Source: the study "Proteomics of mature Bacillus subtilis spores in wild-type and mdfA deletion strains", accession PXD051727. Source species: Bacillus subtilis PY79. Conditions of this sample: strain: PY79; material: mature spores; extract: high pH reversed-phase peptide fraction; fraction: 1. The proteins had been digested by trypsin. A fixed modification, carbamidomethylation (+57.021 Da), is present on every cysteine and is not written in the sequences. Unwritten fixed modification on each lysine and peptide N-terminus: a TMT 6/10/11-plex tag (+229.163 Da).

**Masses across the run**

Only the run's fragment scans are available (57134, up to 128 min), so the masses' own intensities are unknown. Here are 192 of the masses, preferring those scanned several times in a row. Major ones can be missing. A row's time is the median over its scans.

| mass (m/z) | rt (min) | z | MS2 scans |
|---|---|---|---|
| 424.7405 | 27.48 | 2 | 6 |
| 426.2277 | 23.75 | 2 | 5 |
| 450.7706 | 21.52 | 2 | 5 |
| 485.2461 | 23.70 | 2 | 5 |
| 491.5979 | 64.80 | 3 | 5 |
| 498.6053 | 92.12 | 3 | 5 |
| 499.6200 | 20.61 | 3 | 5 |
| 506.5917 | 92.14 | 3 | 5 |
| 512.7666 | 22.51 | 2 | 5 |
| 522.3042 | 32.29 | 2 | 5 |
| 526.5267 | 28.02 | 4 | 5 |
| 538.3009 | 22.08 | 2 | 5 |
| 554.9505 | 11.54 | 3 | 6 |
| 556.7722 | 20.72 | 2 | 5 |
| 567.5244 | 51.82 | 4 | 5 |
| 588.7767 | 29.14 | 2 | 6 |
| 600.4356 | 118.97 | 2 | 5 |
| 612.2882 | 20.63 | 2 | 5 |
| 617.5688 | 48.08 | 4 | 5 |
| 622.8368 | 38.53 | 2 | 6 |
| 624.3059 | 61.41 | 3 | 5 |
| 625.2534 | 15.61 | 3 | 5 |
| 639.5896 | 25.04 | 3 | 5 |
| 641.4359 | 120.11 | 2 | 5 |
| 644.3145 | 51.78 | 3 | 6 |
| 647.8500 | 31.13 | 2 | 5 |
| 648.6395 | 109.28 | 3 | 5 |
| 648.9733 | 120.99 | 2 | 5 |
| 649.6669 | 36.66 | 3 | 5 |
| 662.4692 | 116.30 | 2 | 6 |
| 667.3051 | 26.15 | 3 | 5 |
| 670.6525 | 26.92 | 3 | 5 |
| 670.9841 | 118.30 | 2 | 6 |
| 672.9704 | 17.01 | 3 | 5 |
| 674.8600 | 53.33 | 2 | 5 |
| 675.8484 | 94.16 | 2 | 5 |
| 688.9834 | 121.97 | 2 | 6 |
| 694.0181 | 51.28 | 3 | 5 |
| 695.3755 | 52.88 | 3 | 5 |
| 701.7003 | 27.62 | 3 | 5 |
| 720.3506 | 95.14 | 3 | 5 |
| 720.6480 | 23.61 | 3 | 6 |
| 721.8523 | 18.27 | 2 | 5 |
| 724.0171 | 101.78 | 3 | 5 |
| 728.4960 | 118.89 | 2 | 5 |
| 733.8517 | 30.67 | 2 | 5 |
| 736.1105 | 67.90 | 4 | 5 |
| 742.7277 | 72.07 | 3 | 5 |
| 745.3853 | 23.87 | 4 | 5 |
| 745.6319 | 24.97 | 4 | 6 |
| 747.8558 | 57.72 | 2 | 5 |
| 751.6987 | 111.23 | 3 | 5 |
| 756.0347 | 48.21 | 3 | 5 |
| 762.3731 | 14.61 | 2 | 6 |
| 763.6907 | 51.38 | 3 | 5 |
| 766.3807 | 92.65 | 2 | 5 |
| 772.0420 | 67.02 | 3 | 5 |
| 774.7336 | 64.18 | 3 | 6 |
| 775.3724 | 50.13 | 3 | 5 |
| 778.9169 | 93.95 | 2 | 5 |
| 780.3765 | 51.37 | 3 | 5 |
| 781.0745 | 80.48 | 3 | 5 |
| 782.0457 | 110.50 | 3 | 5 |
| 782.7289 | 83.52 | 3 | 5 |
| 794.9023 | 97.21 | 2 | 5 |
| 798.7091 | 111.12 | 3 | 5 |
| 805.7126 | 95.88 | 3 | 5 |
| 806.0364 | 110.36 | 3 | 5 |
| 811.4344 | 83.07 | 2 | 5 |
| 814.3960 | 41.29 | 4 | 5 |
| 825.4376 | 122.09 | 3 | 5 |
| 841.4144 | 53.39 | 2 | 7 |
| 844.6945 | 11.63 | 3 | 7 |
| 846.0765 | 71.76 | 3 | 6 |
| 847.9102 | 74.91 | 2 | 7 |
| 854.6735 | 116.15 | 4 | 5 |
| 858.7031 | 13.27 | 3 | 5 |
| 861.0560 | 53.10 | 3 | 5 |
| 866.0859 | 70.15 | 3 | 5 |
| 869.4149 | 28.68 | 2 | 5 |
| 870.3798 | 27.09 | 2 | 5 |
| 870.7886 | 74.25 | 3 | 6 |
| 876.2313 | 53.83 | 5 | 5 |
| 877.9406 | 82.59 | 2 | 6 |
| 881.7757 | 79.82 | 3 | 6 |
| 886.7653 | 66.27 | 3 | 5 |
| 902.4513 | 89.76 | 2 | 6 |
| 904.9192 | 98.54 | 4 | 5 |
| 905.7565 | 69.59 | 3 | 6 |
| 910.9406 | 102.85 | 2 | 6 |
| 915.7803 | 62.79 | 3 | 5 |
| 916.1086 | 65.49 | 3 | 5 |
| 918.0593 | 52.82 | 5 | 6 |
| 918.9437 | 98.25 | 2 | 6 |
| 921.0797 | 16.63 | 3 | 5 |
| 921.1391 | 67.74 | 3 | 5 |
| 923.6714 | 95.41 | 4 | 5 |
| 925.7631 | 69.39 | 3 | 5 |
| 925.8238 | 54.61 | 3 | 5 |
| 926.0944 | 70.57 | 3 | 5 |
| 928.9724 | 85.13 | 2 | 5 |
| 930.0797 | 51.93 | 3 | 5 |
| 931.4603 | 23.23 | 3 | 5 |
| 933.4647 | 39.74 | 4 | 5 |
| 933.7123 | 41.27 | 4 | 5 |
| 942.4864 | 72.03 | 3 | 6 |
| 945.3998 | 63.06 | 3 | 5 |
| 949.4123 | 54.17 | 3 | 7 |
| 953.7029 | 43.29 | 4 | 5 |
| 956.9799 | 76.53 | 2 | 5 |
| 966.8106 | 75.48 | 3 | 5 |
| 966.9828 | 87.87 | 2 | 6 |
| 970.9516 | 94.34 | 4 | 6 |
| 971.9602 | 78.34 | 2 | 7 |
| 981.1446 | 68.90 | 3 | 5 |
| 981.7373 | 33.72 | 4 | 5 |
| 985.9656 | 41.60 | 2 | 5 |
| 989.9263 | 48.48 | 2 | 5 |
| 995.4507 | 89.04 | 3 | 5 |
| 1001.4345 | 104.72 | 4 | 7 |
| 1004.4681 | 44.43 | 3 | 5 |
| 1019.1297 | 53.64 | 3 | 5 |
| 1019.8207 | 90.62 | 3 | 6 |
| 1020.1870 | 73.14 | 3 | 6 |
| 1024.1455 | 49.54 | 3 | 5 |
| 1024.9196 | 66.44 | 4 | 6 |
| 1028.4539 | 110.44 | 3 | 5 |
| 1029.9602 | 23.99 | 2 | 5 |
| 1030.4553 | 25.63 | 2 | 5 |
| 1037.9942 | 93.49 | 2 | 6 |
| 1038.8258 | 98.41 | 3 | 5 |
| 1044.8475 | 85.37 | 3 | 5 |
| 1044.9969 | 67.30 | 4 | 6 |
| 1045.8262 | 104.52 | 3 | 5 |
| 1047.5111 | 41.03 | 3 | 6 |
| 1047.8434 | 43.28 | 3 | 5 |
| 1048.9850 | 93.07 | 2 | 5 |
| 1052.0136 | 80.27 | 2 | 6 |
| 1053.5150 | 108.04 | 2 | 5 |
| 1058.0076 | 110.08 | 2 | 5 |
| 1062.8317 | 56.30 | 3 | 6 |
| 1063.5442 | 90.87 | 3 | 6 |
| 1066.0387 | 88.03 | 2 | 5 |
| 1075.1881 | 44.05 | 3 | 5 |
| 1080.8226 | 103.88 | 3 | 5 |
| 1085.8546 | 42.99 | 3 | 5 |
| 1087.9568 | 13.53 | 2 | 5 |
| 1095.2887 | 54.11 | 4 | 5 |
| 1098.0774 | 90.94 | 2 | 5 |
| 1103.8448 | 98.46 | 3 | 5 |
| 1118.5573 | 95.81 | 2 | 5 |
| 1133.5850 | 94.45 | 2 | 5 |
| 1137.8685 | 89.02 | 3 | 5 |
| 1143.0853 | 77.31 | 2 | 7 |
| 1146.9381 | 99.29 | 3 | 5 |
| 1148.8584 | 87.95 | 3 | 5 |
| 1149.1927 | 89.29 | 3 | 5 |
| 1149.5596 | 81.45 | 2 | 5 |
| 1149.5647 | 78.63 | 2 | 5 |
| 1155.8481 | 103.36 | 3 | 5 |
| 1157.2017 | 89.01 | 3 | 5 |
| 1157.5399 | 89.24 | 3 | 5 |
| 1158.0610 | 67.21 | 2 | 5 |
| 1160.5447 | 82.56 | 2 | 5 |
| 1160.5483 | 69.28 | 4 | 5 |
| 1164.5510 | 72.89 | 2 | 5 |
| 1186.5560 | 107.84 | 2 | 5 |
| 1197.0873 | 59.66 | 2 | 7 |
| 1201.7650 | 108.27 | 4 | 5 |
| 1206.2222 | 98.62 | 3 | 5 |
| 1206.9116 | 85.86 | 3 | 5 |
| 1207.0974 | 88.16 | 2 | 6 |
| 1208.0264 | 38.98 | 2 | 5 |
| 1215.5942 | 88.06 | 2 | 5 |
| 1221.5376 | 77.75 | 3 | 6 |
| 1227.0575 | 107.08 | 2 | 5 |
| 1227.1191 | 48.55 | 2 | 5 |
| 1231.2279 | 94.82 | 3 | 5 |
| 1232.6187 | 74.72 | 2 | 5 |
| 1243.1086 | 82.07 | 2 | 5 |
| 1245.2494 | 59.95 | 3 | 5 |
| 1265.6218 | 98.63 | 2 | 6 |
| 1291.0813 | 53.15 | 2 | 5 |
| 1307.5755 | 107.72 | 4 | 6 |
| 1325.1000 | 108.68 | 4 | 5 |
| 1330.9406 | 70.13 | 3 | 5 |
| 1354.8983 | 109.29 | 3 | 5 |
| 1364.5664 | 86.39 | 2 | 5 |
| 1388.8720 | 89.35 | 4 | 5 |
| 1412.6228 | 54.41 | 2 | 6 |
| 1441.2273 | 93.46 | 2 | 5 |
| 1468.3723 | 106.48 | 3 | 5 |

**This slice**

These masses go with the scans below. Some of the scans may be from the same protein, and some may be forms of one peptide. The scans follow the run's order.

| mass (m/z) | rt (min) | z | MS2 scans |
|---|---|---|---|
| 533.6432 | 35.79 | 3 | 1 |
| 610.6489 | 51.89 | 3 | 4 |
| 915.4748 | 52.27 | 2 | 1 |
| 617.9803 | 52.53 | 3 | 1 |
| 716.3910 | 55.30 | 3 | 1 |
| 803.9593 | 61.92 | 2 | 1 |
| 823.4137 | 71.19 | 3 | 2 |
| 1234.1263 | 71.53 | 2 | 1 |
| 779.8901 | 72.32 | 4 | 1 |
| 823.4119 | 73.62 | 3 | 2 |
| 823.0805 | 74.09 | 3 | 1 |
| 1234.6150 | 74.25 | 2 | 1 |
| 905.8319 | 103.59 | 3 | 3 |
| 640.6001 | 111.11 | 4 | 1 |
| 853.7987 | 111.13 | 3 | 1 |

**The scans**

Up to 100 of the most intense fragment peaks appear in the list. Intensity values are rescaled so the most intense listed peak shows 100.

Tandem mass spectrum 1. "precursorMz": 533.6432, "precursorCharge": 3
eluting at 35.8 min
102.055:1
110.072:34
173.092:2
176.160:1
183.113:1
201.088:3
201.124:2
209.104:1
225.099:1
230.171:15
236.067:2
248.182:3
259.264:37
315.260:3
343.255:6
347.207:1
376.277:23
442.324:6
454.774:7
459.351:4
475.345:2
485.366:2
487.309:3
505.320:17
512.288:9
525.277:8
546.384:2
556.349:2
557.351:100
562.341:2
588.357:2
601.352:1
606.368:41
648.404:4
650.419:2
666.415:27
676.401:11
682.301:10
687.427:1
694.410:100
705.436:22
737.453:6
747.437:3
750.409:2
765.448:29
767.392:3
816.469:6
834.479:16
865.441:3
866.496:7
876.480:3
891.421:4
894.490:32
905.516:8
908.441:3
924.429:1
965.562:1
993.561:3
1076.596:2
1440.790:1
Proposed sequence: IVDHAEVTEK
Confidence: 0.99
Fragment assignments: 102.055: imm(E), 110.072: imm(H), 173.092: int(AE-CO), 183.113: int(VT-H2O), 201.088: int(AE), 201.124: int(VT), 209.104: int(HA), 230.171: tag ion, 315.260: a(1)+, 343.255: b(1)+, 376.277: y(1)+, 442.324: b(2)+, 487.309: y(2)-H2O+, 505.320: y(2)+, 557.351: b(3)+, 588.357: y(3)-H2O+, 606.368: y(3)+, 666.415: a(4)+, 676.401: b(4)-H2O+, 687.427: y(4)-H2O+, 694.410: b(4)+, 705.436: y(4)+, 737.453: a(5)+, 747.437: b(5)-H2O+, 765.448: b(5)+, 816.469: y(5)-H2O+, 834.479: y(5)+, 866.496: a(6)+, 876.480: b(6)-H2O+, 894.490: b(6)+, 905.516: y(6)+, 965.562: a(7)+, 993.561: b(7)+, 1076.596: b(8)-H2O+

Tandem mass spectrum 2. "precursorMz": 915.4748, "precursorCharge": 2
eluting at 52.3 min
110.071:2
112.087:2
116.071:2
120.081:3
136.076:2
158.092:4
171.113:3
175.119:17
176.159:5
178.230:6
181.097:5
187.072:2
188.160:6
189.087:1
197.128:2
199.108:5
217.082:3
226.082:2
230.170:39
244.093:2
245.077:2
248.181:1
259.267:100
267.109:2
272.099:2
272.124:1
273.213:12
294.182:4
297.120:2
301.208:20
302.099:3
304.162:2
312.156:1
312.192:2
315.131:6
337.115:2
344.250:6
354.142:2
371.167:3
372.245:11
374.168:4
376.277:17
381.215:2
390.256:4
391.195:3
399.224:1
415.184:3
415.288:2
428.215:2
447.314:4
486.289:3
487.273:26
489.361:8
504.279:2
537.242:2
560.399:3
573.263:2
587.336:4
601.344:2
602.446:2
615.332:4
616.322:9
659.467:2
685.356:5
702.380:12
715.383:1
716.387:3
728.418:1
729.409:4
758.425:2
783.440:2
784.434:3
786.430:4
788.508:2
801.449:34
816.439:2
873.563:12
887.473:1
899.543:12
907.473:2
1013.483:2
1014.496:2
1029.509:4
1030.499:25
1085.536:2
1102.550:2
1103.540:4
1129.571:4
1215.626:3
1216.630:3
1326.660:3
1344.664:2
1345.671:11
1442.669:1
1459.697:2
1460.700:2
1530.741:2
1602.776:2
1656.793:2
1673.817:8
Proposed sequence: AANELGEDVPTISER
Confidence: 0.99
Fragment assignments: 112.087: imm(R-NH3), 158.092: y(1)-NH3+, 175.119: y(1)+, 230.170: tag ion, 273.213: a(1)+, 294.182: int(PTI-H2O), 297.120: int(ANE-H2O), 301.208: b(1)+, 302.099: int(GED), 304.162: y(2)+, 312.156: int(DVP), 312.192: int(PTI), 315.131: int(ANE), 344.250: a(2)+, 372.245: b(2)+, 374.168: y(3)-NH3+, 391.195: y(3)+, 399.224: int(PTIS), 415.184: int(LGED), 428.215: int(ANEL), 486.289: b(3)+, 504.279: y(4)+, 587.336: a(4)+, 615.332: b(4)+, 685.356: y(6)-NH3+, 702.380: y(6)+, 728.418: b(5)+, 783.440: y(7)-H2O+, 801.449: y(7)+, 1029.509: b(8)+, 1102.550: y(10)+, 1215.626: y(11)+, 1216.630: y(11)+ isotope, 1344.664: y(12)+

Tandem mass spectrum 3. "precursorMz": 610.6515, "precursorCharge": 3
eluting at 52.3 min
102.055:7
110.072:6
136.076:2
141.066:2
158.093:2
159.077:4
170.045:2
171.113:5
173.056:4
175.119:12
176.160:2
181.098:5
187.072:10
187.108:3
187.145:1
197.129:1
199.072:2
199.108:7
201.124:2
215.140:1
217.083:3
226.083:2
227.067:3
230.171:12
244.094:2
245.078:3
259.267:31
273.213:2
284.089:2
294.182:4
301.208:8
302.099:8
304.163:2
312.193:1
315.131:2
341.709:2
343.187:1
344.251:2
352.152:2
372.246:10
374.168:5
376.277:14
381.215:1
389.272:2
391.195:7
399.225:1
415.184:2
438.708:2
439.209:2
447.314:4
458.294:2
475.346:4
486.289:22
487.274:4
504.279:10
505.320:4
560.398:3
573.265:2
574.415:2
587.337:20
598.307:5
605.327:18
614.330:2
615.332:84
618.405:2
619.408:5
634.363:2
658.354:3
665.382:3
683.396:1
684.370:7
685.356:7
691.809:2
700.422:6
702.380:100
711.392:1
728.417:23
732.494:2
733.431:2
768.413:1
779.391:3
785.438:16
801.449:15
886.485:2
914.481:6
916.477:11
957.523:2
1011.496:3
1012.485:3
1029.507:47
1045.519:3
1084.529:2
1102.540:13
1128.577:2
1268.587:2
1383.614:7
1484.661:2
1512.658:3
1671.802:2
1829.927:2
Same neutral mass as scan 2, in a different charge state and at about the same time. Shared peaks include that scan's b(8)+, y(1)+, y(2)+, y(3)+, y(4)+, y(6)+, y(7)+ and y(10)+.
Proposed sequence: AANELGEDVPTISER
Confidence: 0.99
Fragment assignments: 102.055: imm(E), 158.093: y(1)-NH3+, 159.077: int(GE-CO), 171.113: int(LG), 175.119: y(1)+, 181.098: int(PT-H2O), 187.072: int(GE), 187.145: int(TI-CO), 197.129: int(VP), 199.072: int(SE-H2O), 199.108: int(PT), 201.124: int(IS), 215.140: int(TI), 217.083: int(SE), 226.083: int(NE-H2O), 227.067: int(ED-H2O), 230.171: tag ion, 244.094: int(NE), 245.078: int(ED), 273.213: a(1)+, 284.089: int(GED-H2O), 294.182: int(PTI-H2O), 301.208: b(1)+, 302.099: int(GED), 304.163: y(2)+, 312.193: int(PTI), 315.131: int(ANE), 344.251: a(2)+, 372.246: b(2)+, 374.168: y(3)-NH3+, 391.195: y(3)+, 399.225: int(PTIS), 415.184: int(LGED), 458.294: a(3)+, 486.289: b(3)+, 504.279: y(4)+, 587.337: a(4)+, 598.307: b(4)-NH3+, 605.327: y(5)+, 615.332: b(4)+, 684.370: y(6)-H2O+, 685.356: y(6)-NH3+, 700.422: a(5)+, 702.380: y(6)+, 711.392: b(5)-NH3+, 728.417: b(5)+, 768.413: b(6)-NH3+, 785.438: b(6)+, 801.449: y(7)+, 886.485: a(7)+, 914.481: b(7)+, 916.477: y(8)+, 1011.496: b(8)-H2O+, 1012.485: b(8)-NH3+, 1029.507: b(8)+, 1045.519: y(9)+, 1084.529: y(10)-H2O+, 1102.540: y(10)+, 1128.577: b(9)+

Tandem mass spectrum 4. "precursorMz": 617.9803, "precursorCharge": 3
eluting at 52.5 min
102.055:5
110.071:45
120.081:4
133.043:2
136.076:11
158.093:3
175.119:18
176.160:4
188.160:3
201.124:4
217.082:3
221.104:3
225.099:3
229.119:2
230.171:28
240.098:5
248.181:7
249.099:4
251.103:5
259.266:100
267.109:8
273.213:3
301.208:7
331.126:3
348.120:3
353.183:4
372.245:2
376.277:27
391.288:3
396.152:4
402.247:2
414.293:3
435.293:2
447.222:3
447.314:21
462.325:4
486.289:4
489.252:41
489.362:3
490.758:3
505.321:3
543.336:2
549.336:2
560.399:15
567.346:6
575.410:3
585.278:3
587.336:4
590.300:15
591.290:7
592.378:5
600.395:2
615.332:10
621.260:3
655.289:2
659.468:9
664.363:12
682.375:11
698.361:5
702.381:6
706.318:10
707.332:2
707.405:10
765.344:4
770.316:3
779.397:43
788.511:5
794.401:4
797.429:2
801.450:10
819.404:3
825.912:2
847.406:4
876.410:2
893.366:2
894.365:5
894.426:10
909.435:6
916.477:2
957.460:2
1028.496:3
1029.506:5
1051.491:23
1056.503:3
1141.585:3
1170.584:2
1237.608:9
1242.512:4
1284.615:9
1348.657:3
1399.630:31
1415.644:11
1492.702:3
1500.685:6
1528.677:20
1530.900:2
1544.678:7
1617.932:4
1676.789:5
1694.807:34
Proposed sequence: AANELGEDVPTISER and a sodium ion in place of a proton (+21.982 Da), position not fixed by the fragments
Confidence: 0.40
Fragment assignments: 102.055: imm(E), 158.093: y(1)-NH3+, 175.119: y(1)+, 230.171: tag ion, 273.213: a(1)+, 301.208: b(1)+, 372.245: b(2)+, 486.289: b(3)+, 587.336: a(4)+, 615.332: b(4)+, 702.381: y(6)+, 801.450: y(7)+, 1051.491: b(8)+, 1237.608: y(11)+, 1348.657: b(11)+

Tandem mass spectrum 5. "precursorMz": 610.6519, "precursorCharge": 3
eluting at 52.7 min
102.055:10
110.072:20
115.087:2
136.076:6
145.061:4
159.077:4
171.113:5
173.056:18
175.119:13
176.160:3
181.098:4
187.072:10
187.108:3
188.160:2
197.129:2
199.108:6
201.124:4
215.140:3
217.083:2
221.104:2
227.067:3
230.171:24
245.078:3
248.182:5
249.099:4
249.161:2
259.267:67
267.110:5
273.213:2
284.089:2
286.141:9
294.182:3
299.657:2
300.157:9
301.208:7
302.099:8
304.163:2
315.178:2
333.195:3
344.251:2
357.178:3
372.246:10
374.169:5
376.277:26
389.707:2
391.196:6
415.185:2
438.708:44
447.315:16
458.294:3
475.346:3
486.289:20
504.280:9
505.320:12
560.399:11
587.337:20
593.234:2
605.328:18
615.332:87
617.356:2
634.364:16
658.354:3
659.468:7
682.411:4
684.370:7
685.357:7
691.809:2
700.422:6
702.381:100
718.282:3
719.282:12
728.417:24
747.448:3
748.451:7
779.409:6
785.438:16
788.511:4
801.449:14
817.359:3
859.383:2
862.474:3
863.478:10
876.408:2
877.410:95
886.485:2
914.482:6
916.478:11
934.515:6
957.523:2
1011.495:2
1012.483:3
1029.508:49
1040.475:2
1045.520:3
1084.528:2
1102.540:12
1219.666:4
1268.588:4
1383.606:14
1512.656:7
Same neutral mass as scan 2, at another charge and at about the same time. The peaks in common include scan 2's b(8)+, y(1)+, y(2)+, y(3)+, y(4)+, y(6)+, y(7)+ and y(10)+.
Proposed sequence: AANELGEDVPTISER
Confidence: 0.99
Fragment assignments: 102.055: imm(E), 159.077: int(GE-CO), 171.113: int(LG), 175.119: y(1)+, 181.098: int(PT-H2O), 187.072: int(GE), 197.129: int(VP), 199.108: int(PT), 201.124: int(IS), 215.140: int(TI), 217.083: int(SE), 227.067: int(ED-H2O), 230.171: tag ion, 245.078: int(ED), 273.213: a(1)+, 284.089: int(GED-H2O), 300.157: int(ELG), 301.208: b(1)+, 302.099: int(GED), 304.163: y(2)+, 344.251: a(2)+, 357.178: int(NEL), 372.246: b(2)+, 374.169: y(3)-NH3+, 391.196: y(3)+, 415.185: int(LGED), 458.294: a(3)+, 486.289: b(3)+, 504.280: y(4)+, 587.337: a(4)+, 605.328: y(5)+, 615.332: b(4)+, 684.370: y(6)-H2O+, 685.357: y(6)-NH3+, 700.422: a(5)+, 702.381: y(6)+, 728.417: b(5)+, 785.438: b(6)+, 801.449: y(7)+, 886.485: a(7)+, 914.482: b(7)+, 916.478: y(8)+, 1011.495: b(8)-H2O+, 1012.483: b(8)-NH3+, 1029.508: b(8)+, 1045.520: y(9)+, 1084.528: y(10)-H2O+, 1102.540: y(10)+

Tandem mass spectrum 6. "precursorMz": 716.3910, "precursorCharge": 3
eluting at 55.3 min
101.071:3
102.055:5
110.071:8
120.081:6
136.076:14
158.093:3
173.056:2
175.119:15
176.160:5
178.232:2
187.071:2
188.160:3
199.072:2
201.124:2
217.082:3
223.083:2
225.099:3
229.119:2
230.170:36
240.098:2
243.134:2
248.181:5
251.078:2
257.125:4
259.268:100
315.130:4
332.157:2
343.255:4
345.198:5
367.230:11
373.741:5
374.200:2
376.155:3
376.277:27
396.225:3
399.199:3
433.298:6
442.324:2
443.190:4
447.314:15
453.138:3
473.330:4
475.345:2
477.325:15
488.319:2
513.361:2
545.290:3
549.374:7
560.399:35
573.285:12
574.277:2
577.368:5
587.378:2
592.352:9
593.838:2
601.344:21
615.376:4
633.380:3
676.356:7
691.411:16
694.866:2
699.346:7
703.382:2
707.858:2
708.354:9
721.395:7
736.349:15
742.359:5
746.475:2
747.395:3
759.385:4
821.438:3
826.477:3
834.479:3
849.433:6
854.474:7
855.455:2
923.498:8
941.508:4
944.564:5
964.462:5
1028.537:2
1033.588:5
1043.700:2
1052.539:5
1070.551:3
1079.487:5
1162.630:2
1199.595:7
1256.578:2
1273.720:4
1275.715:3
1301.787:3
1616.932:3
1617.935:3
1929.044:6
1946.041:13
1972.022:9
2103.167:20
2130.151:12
Proposed sequence: HPINYSEELLEN[Deamidated]TK as its M+1 isotope
Confidence: 0.90
Fragment assignments: 102.055: imm(E), 110.071: imm(H), 136.076: imm(Y), 230.170: tag ion, 367.230: b(1)+, 376.277: y(1)+, 477.325: y(2)+, 549.374: a(3)+, 577.368: b(3)+, 592.352: y(3)+, 691.411: b(4)+, 703.382: y(4)-H2O+, 721.395: y(4)+, 826.477: a(5)+, 834.479: y(5)+, 854.474: b(5)+, 923.498: b(6)-H2O+, 941.508: b(6)+, 1052.539: b(7)-H2O+, 1070.551: b(7)+, 1199.595: b(8)+

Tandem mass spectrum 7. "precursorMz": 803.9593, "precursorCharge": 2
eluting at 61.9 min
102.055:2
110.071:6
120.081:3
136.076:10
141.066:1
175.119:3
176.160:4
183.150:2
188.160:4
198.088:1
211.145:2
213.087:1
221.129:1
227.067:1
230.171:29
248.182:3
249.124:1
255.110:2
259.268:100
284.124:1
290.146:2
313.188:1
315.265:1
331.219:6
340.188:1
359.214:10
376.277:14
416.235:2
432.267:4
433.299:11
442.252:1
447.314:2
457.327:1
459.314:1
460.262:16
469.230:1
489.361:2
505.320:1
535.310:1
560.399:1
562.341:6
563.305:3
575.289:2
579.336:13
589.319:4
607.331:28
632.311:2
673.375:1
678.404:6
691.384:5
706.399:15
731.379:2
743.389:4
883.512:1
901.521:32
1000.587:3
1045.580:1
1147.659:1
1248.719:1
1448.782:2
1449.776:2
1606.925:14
Proposed sequence: ETFVPLEEGK
Confidence: 0.99
Fragment assignments: 102.055: imm(E), 120.081: imm(F), 183.150: int(PL-CO), 211.145: int(PL), 221.129: int(TF-CO), 230.171: tag ion, 249.124: int(TF), 331.219: a(1)+, 340.188: int(PLE), 359.214: b(1)+, 376.277: y(1)+, 432.267: a(2)+, 433.299: y(2)+, 442.252: b(2)-H2O+, 460.262: b(2)+, 469.230: int(PLEE), 562.341: y(3)+, 579.336: a(3)+, 589.319: b(3)-H2O+, 607.331: b(3)+, 673.375: y(4)-H2O+, 678.404: a(4)+, 691.384: y(4)+, 706.399: b(4)+, 883.512: y(6)-H2O+, 901.521: y(6)+, 1000.587: y(7)+, 1045.580: b(7)+, 1147.659: y(8)+, 1248.719: y(9)+

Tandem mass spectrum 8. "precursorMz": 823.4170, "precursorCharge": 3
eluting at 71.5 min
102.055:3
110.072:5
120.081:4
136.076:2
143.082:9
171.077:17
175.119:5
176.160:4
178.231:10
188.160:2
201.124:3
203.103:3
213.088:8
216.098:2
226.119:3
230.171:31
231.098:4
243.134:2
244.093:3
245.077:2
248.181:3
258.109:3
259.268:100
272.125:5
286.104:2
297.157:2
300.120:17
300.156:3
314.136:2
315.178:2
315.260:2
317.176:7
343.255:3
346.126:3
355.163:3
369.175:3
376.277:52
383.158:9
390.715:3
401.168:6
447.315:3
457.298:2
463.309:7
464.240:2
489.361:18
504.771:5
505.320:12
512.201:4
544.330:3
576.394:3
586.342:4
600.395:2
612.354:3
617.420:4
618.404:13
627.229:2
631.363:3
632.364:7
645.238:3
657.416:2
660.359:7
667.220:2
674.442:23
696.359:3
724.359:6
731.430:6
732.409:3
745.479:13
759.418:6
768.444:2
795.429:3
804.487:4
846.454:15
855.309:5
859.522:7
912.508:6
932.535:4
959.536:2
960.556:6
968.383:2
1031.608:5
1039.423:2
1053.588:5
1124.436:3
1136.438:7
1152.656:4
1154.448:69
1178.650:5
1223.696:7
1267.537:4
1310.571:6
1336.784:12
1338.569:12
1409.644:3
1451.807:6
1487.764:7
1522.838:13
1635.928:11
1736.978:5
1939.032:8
Proposed sequence: LNSSTNLTEDDDQWLEK as its M+2 isotope
Confidence: 0.98
Fragment assignments: 102.055: imm(E), 230.171: tag ion, 315.260: a(1)+, 343.255: b(1)+, 376.277: y(1)+, 457.298: b(2)+, 505.320: y(2)+, 544.330: b(3)+, 600.395: y(3)-H2O+, 618.404: y(3)+, 631.363: b(4)+, 632.364: b(4)+ isotope, 732.409: b(5)+, 804.487: y(4)+, 846.454: b(6)+, 932.535: y(5)+, 959.536: b(7)+

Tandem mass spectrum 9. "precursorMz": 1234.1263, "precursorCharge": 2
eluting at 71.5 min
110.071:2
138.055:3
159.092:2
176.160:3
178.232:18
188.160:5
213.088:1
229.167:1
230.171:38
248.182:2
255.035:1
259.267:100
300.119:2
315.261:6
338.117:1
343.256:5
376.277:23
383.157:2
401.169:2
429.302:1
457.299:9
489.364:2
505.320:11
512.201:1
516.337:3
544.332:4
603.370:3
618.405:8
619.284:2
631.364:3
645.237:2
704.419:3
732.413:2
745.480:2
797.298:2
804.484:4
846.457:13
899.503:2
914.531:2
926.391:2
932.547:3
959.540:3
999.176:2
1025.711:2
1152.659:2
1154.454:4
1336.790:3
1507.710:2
Proposed sequence: LNSSTNLTEDDDQWLEK as its M+1 isotope
Confidence: 0.99
Fragment assignments: 159.092: imm(W), 230.171: tag ion, 315.261: a(1)+, 343.256: b(1)+, 376.277: y(1)+, 429.302: a(2)+, 457.299: b(2)+, 505.320: y(2)+, 516.337: a(3)+, 544.332: b(3)+, 603.370: a(4)+, 618.405: y(3)+, 631.364: b(4)+, 704.419: a(5)+, 732.413: b(5)+, 804.484: y(4)+, 846.457: b(6)+, 914.531: y(5)-H2O+, 932.547: y(5)+, 959.540: b(7)+, 1507.710: y(10)+

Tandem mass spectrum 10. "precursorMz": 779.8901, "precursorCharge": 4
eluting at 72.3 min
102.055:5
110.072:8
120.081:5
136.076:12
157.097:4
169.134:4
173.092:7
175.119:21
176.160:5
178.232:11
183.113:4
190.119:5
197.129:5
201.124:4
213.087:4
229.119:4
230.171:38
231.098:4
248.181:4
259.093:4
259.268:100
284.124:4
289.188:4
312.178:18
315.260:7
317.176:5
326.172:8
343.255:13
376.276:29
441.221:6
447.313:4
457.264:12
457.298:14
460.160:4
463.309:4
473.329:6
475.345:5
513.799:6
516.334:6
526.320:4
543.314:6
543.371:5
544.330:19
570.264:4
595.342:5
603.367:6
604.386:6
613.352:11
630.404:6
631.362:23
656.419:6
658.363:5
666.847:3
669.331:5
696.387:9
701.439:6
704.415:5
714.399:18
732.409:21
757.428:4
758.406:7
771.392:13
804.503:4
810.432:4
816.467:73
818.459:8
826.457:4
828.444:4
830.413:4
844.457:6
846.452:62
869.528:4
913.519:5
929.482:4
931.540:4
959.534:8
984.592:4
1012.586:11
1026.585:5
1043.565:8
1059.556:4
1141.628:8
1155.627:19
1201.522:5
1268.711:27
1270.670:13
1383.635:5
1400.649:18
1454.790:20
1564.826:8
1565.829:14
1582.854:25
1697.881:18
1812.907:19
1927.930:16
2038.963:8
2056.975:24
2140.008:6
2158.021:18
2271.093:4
Proposed sequence: LNSSTNLTEDDDQWLEKVEEHR
Confidence: 0.99
Fragment assignments: 102.055: imm(E), 110.072: imm(H), 175.119: y(1)+, 201.124: int(VE-CO), 213.087: int(TE-H2O), 229.119: int(VE), 230.171: tag ion, 231.098: int(TE), 259.093: int(EE), 312.178: y(2)+, 315.260: a(1)+, 343.255: b(1)+, 441.221: y(3)+, 457.298: b(2)+, 513.799: y(6)++, 516.334: a(3)+, 526.320: b(3)-H2O+, 544.330: b(3)+, 570.264: y(4)+, 603.367: a(4)+, 613.352: b(4)-H2O+, 631.362: b(4)+, 669.331: y(5)+, 704.415: a(5)+, 714.399: b(5)-H2O+, 732.409: b(5)+, 818.459: a(6)+, 828.444: b(6)-H2O+, 846.452: b(6)+, 931.540: a(7)+, 959.534: b(7)+, 1026.585: y(6)+, 1043.565: b(8)-NH3+, 1155.627: y(7)+, 1268.711: y(8)+, 1454.790: y(9)+, 1565.829: y(10)-NH3+, 1582.854: y(10)+, 1697.881: y(11)+, 1812.907: y(12)+, 1927.930: y(13)+, 2038.963: y(14)-H2O+, 2056.975: y(14)+, 2140.008: y(15)-H2O+, 2158.021: y(15)+, 2271.093: y(16)+

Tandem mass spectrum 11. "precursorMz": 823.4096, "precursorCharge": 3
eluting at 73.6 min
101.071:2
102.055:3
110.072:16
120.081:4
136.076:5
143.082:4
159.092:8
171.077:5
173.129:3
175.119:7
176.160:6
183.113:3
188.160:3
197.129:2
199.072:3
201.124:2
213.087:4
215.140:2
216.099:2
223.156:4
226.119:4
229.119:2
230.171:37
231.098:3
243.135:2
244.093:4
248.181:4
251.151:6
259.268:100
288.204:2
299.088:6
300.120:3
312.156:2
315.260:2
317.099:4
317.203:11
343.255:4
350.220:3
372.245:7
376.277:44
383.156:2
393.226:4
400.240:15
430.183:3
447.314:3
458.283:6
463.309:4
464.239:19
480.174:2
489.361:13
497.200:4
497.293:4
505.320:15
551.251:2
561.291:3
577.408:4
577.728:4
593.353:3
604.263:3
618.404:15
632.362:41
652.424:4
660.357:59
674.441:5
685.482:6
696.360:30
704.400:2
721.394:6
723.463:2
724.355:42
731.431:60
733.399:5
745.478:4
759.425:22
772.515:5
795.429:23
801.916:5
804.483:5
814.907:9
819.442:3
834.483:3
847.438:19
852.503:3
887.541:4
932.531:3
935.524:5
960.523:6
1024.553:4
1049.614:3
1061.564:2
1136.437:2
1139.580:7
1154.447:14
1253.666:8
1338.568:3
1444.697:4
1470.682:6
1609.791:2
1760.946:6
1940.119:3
Proposed sequence: LN[Deamidated]SSTNLTEDDDQWLEK as its M+1 isotope
Confidence: 0.85
Fragment assignments: 101.071: imm(Q), 102.055: imm(E), 159.092: imm(W), 230.171: tag ion, 315.260: a(1)+, 343.255: b(1)+, 376.277: y(1)+, 458.283: b(2)+, 505.320: y(2)+, 618.404: y(3)+, 733.399: b(5)+, 804.483: y(4)+, 819.442: a(6)+, 847.438: b(6)+, 932.531: a(7)+, 960.523: b(7)+, 1061.564: b(8)+

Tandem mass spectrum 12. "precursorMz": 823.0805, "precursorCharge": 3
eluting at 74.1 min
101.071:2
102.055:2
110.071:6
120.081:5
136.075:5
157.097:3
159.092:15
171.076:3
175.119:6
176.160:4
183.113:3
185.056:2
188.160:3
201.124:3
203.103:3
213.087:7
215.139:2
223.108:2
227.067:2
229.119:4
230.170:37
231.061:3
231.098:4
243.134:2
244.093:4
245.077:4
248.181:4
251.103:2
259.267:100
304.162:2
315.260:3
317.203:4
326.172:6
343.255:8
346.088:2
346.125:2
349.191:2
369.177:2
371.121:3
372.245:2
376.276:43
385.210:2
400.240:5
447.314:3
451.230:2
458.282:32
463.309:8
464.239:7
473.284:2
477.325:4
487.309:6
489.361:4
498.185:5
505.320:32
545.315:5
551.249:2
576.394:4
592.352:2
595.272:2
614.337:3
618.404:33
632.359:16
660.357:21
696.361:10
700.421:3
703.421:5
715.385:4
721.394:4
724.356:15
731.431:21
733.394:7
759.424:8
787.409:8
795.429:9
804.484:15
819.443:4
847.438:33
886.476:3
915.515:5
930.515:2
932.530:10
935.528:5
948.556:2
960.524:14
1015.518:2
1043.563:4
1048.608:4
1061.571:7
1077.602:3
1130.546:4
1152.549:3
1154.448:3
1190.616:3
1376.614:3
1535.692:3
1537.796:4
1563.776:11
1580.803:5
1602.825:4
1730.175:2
Proposed sequence: LN[Deamidated]SSTNLTEDDDQWLEK
Confidence: 0.99
Fragment assignments: 101.071: imm(Q), 102.055: imm(E), 159.092: imm(W), 230.170: tag ion, 315.260: a(1)+, 343.255: b(1)+, 346.088: int(DDD), 346.125: int(TED), 376.276: y(1)+, 458.282: b(2)+, 487.309: y(2)-H2O+, 505.320: y(2)+, 545.315: b(3)+, 614.337: b(4)-H2O+, 618.404: y(3)+, 715.385: b(5)-H2O+, 733.394: b(5)+, 804.484: y(4)+, 819.443: a(6)+, 847.438: b(6)+, 915.515: y(5)-NH3+, 932.530: a(7)+, 960.524: b(7)+, 1043.563: b(8)-H2O+, 1061.571: b(8)+, 1190.616: b(9)+, 1535.692: b(12)+

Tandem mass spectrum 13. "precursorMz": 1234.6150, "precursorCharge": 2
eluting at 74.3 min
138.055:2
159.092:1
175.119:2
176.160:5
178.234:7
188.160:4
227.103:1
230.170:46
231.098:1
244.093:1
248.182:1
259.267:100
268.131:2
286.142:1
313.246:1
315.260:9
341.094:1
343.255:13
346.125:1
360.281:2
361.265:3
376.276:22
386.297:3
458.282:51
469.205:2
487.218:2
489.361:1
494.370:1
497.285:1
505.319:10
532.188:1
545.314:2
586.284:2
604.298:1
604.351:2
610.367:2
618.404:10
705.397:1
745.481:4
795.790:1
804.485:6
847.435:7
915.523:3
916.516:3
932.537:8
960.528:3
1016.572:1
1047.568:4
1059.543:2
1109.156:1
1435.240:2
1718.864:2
Proposed sequence: LN[Deamidated]SSTNLTEDDDQWLEK as its M+1 isotope
Confidence: 0.90
Fragment assignments: 159.092: imm(W), 230.170: tag ion, 231.098: int(TE), 244.093: int(DQ), 315.260: a(1)+, 343.255: b(1)+, 346.125: int(TED), 376.276: y(1)+, 458.282: b(2)+, 505.319: y(2)+, 545.314: b(3)+, 618.404: y(3)+, 804.485: y(4)+, 847.435: b(6)+, 915.523: y(5)-NH3+, 932.537: y(5)+, 960.528: b(7)+, 1047.568: y(6)+

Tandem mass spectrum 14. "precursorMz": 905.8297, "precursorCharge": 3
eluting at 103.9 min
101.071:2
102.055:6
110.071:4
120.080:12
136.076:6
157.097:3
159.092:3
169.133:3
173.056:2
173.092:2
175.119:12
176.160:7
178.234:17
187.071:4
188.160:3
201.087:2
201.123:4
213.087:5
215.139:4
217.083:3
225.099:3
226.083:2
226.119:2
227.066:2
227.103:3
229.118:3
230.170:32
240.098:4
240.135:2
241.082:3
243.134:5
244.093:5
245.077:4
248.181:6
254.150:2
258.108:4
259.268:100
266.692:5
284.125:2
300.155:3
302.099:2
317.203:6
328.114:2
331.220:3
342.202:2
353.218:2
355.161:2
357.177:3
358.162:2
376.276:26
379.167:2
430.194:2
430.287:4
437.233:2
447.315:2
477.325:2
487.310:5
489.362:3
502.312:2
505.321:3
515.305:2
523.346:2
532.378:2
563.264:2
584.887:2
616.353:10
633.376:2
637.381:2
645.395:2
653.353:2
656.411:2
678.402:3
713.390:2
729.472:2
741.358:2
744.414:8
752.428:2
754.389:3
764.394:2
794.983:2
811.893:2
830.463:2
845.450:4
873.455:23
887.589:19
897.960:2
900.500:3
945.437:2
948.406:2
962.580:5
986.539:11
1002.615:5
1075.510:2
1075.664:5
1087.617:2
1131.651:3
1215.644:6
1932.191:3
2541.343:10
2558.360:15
Proposed sequence: SLGEQELLDQEIEDLIEKR
Confidence: 0.99
Fragment assignments: 101.071: imm(Q), 102.055: imm(E), 175.119: y(1)+, 230.170: tag ion, 266.692: y(2)++, 300.155: int(LGE), 317.203: b(1)+, 342.202: int(LLD), 357.177: int(LDQ), 358.162: int(IED), 430.287: b(2)+, 487.310: b(3)+, 532.378: y(2)+, 616.353: b(4)+, 744.414: b(5)+, 873.455: b(6)+, 887.589: y(5)+, 986.539: b(7)+, 1002.615: y(6)+, 1131.651: y(7)+

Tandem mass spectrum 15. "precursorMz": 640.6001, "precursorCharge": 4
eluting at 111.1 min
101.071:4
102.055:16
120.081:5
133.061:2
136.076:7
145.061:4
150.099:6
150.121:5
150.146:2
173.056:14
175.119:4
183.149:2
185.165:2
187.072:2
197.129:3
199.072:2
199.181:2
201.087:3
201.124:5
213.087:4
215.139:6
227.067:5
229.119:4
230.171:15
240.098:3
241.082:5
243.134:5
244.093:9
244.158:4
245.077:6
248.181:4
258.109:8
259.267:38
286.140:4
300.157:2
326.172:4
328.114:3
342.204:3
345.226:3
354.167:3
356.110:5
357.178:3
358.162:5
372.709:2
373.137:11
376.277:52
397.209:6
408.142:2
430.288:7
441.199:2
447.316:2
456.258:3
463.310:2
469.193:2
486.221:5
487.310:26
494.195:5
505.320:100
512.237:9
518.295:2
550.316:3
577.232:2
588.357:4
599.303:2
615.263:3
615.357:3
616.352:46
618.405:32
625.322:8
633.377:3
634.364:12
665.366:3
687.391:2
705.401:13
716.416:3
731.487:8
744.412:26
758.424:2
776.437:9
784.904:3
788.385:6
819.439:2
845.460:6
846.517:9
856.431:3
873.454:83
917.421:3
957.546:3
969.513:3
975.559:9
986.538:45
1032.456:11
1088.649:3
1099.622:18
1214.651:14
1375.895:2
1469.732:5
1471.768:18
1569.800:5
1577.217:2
Compared with scan 14, this peptide measures about 156.10 Da lighter. The peaks in common include scan 14's b(2)+, b(3)+, b(4)+, b(5)+, b(6)+ and b(7)+. Moved by the same mass: that scan's y(2)+ to 376.277 (y(1)+ here), y(5)+ to 731.487 (y(4)+ here), y(6)+ to 846.517 (y(5)+ here), y(7)+ to 975.559 (y(6)+ here).
Proposed sequence: SLGEQELLDQEIEDLIEK
Confidence: 0.99
Fragment assignments: 101.071: imm(Q), 102.055: imm(E), 187.072: int(GE), 201.124: int(LD-CO), 215.139: int(EL-CO), 227.067: int(ED-H2O), 229.119: int(LD), 230.171: tag ion, 240.098: int(EQ-H2O), 243.134: int(EL), 244.093: int(DQ), 244.158: y(2)-H2O++, 245.077: int(ED), 258.109: int(EQ), 300.157: int(LGE), 342.204: int(LLD), 357.178: int(LDQ), 358.162: int(IED), 373.137: int(DQE), 376.277: y(1)+, 430.288: b(2)+, 486.221: int(LDQE), 487.310: b(3)+, 505.320: y(2)+, 588.357: a(4)+, 616.352: b(4)+, 618.405: y(3)+, 716.416: a(5)+, 731.487: y(4)+, 744.412: b(5)+, 845.460: a(6)+, 846.517: y(5)+, 856.431: b(6)-NH3+, 873.454: b(6)+, 957.546: y(6)-H2O+, 969.513: b(7)-NH3+, 975.559: y(6)+, 986.538: b(7)+, 1088.649: y(7)+, 1099.622: b(8)+, 1214.651: b(9)+

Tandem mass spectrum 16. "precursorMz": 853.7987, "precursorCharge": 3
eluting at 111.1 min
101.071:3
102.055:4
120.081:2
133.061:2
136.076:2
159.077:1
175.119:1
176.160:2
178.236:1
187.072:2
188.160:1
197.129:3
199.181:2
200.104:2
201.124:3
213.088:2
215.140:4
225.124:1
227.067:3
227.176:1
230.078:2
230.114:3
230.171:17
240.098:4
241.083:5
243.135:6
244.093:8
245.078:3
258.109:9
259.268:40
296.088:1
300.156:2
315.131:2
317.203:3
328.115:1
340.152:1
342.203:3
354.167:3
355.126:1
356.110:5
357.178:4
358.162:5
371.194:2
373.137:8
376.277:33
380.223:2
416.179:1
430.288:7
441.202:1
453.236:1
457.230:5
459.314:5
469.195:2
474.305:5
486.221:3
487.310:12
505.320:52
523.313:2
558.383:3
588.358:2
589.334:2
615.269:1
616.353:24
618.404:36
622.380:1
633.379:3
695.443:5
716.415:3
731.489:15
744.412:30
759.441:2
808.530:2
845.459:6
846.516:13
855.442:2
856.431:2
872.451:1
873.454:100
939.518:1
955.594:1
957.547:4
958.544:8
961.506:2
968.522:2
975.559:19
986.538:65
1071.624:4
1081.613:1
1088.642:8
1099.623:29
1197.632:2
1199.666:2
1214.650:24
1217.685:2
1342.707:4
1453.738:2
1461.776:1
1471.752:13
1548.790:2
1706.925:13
Same neutral mass as scan 15, at another charge and at about the same time. The peaks in common include that scan's b(9)+, y(1)+, y(2)+, y(3)+, y(4)+, y(5)+, y(6)+ and y(7)+.
Proposed sequence: SLGEQELLDQEIEDLIEK
Confidence: 0.99
Fragment assignments: 101.071: imm(Q), 102.055: imm(E), 159.077: int(GE-CO), 187.072: int(GE), 199.181: int(LL-CO), 215.140: int(EL-CO), 225.124: int(EL-H2O), 227.067: int(ED-H2O), 227.176: int(LL), 230.114: int(EQ-CO), 230.171: tag ion, 240.098: int(EQ-H2O), 243.135: int(EL), 244.093: int(DQ), 245.078: int(ED), 258.109: int(EQ), 300.156: int(LGE), 315.131: int(GEQ), 317.203: b(1)+, 340.152: int(IED-H2O), 342.203: int(LLD), 355.126: int(DQE-H2O), 357.178: int(LDQ), 358.162: int(IED), 371.194: int(QEL), 373.137: int(DQE), 376.277: y(1)+, 430.288: b(2)+, 459.314: a(3)+, 486.221: int(LDQE), 487.310: b(3)+, 505.320: y(2)+, 588.358: a(4)+, 616.353: b(4)+, 618.404: y(3)+, 716.415: a(5)+, 731.489: y(4)+, 744.412: b(5)+, 845.459: a(6)+, 846.516: y(5)+, 855.442: b(6)-H2O+, 856.431: b(6)-NH3+, 873.454: b(6)+, 957.547: y(6)-H2O+, 958.544: a(7)+, 968.522: b(7)-H2O+, 975.559: y(6)+, 986.538: b(7)+, 1071.624: y(7)-NH3+, 1081.613: b(8)-H2O+, 1088.642: y(7)+, 1099.623: b(8)+, 1197.632: b(9)-NH3+, 1199.666: y(8)-H2O+, 1214.650: b(9)+, 1217.685: y(8)+, 1342.707: b(10)+, 1453.738: b(11)-H2O+, 1471.752: b(11)+

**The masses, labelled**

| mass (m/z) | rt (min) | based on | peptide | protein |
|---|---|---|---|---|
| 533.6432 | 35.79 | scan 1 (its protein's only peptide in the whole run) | IVDHAEVTEK | rsmA (rests on one peptide) |
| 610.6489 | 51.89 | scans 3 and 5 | AANELGEDVPTISER | cysS |
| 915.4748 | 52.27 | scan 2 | AANELGEDVPTISER | cysS |
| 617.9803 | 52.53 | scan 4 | AANELGEDVPTISER and a sodium ion in place of a proton (+21.982 Da), position not fixed by the fragments (only a guess) | cysS, if the peptide is right |
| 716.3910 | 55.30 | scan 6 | HPINYSEELLEN[Deamidated]TK as its M+1 isotope | cysS |
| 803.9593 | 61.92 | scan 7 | ETFVPLEEGK | cysS |
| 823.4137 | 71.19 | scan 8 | LNSSTNLTEDDDQWLEK as its M+2 isotope | cysS |
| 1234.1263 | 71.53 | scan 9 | LNSSTNLTEDDDQWLEK as its M+1 isotope | cysS |
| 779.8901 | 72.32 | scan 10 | LNSSTNLTEDDDQWLEKVEEHR | cysS |
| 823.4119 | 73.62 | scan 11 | LN[Deamidated]SSTNLTEDDDQWLEK as its M+1 isotope | cysS |
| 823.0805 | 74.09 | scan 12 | LN[Deamidated]SSTNLTEDDDQWLEK | cysS |
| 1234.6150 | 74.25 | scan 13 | LN[Deamidated]SSTNLTEDDDQWLEK as its M+1 isotope | cysS |
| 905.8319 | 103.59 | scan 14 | SLGEQELLDQEIEDLIEKR | cysS |
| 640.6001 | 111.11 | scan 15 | SLGEQELLDQEIEDLIEK | cysS |
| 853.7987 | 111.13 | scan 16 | SLGEQELLDQEIEDLIEK | cysS |

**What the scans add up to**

- Scans 2, 3, 5, 6, 7, 8, 9, 10, 11, 12, 13, 14, 15 and 16: 7 peptides of Cysteine--tRNA ligase (cysS, Q06752). These scans cover residues 14-23, 78-92, 300-313, 330-351 and 409-427 of its 466 residues. Scan 4 may belong here too.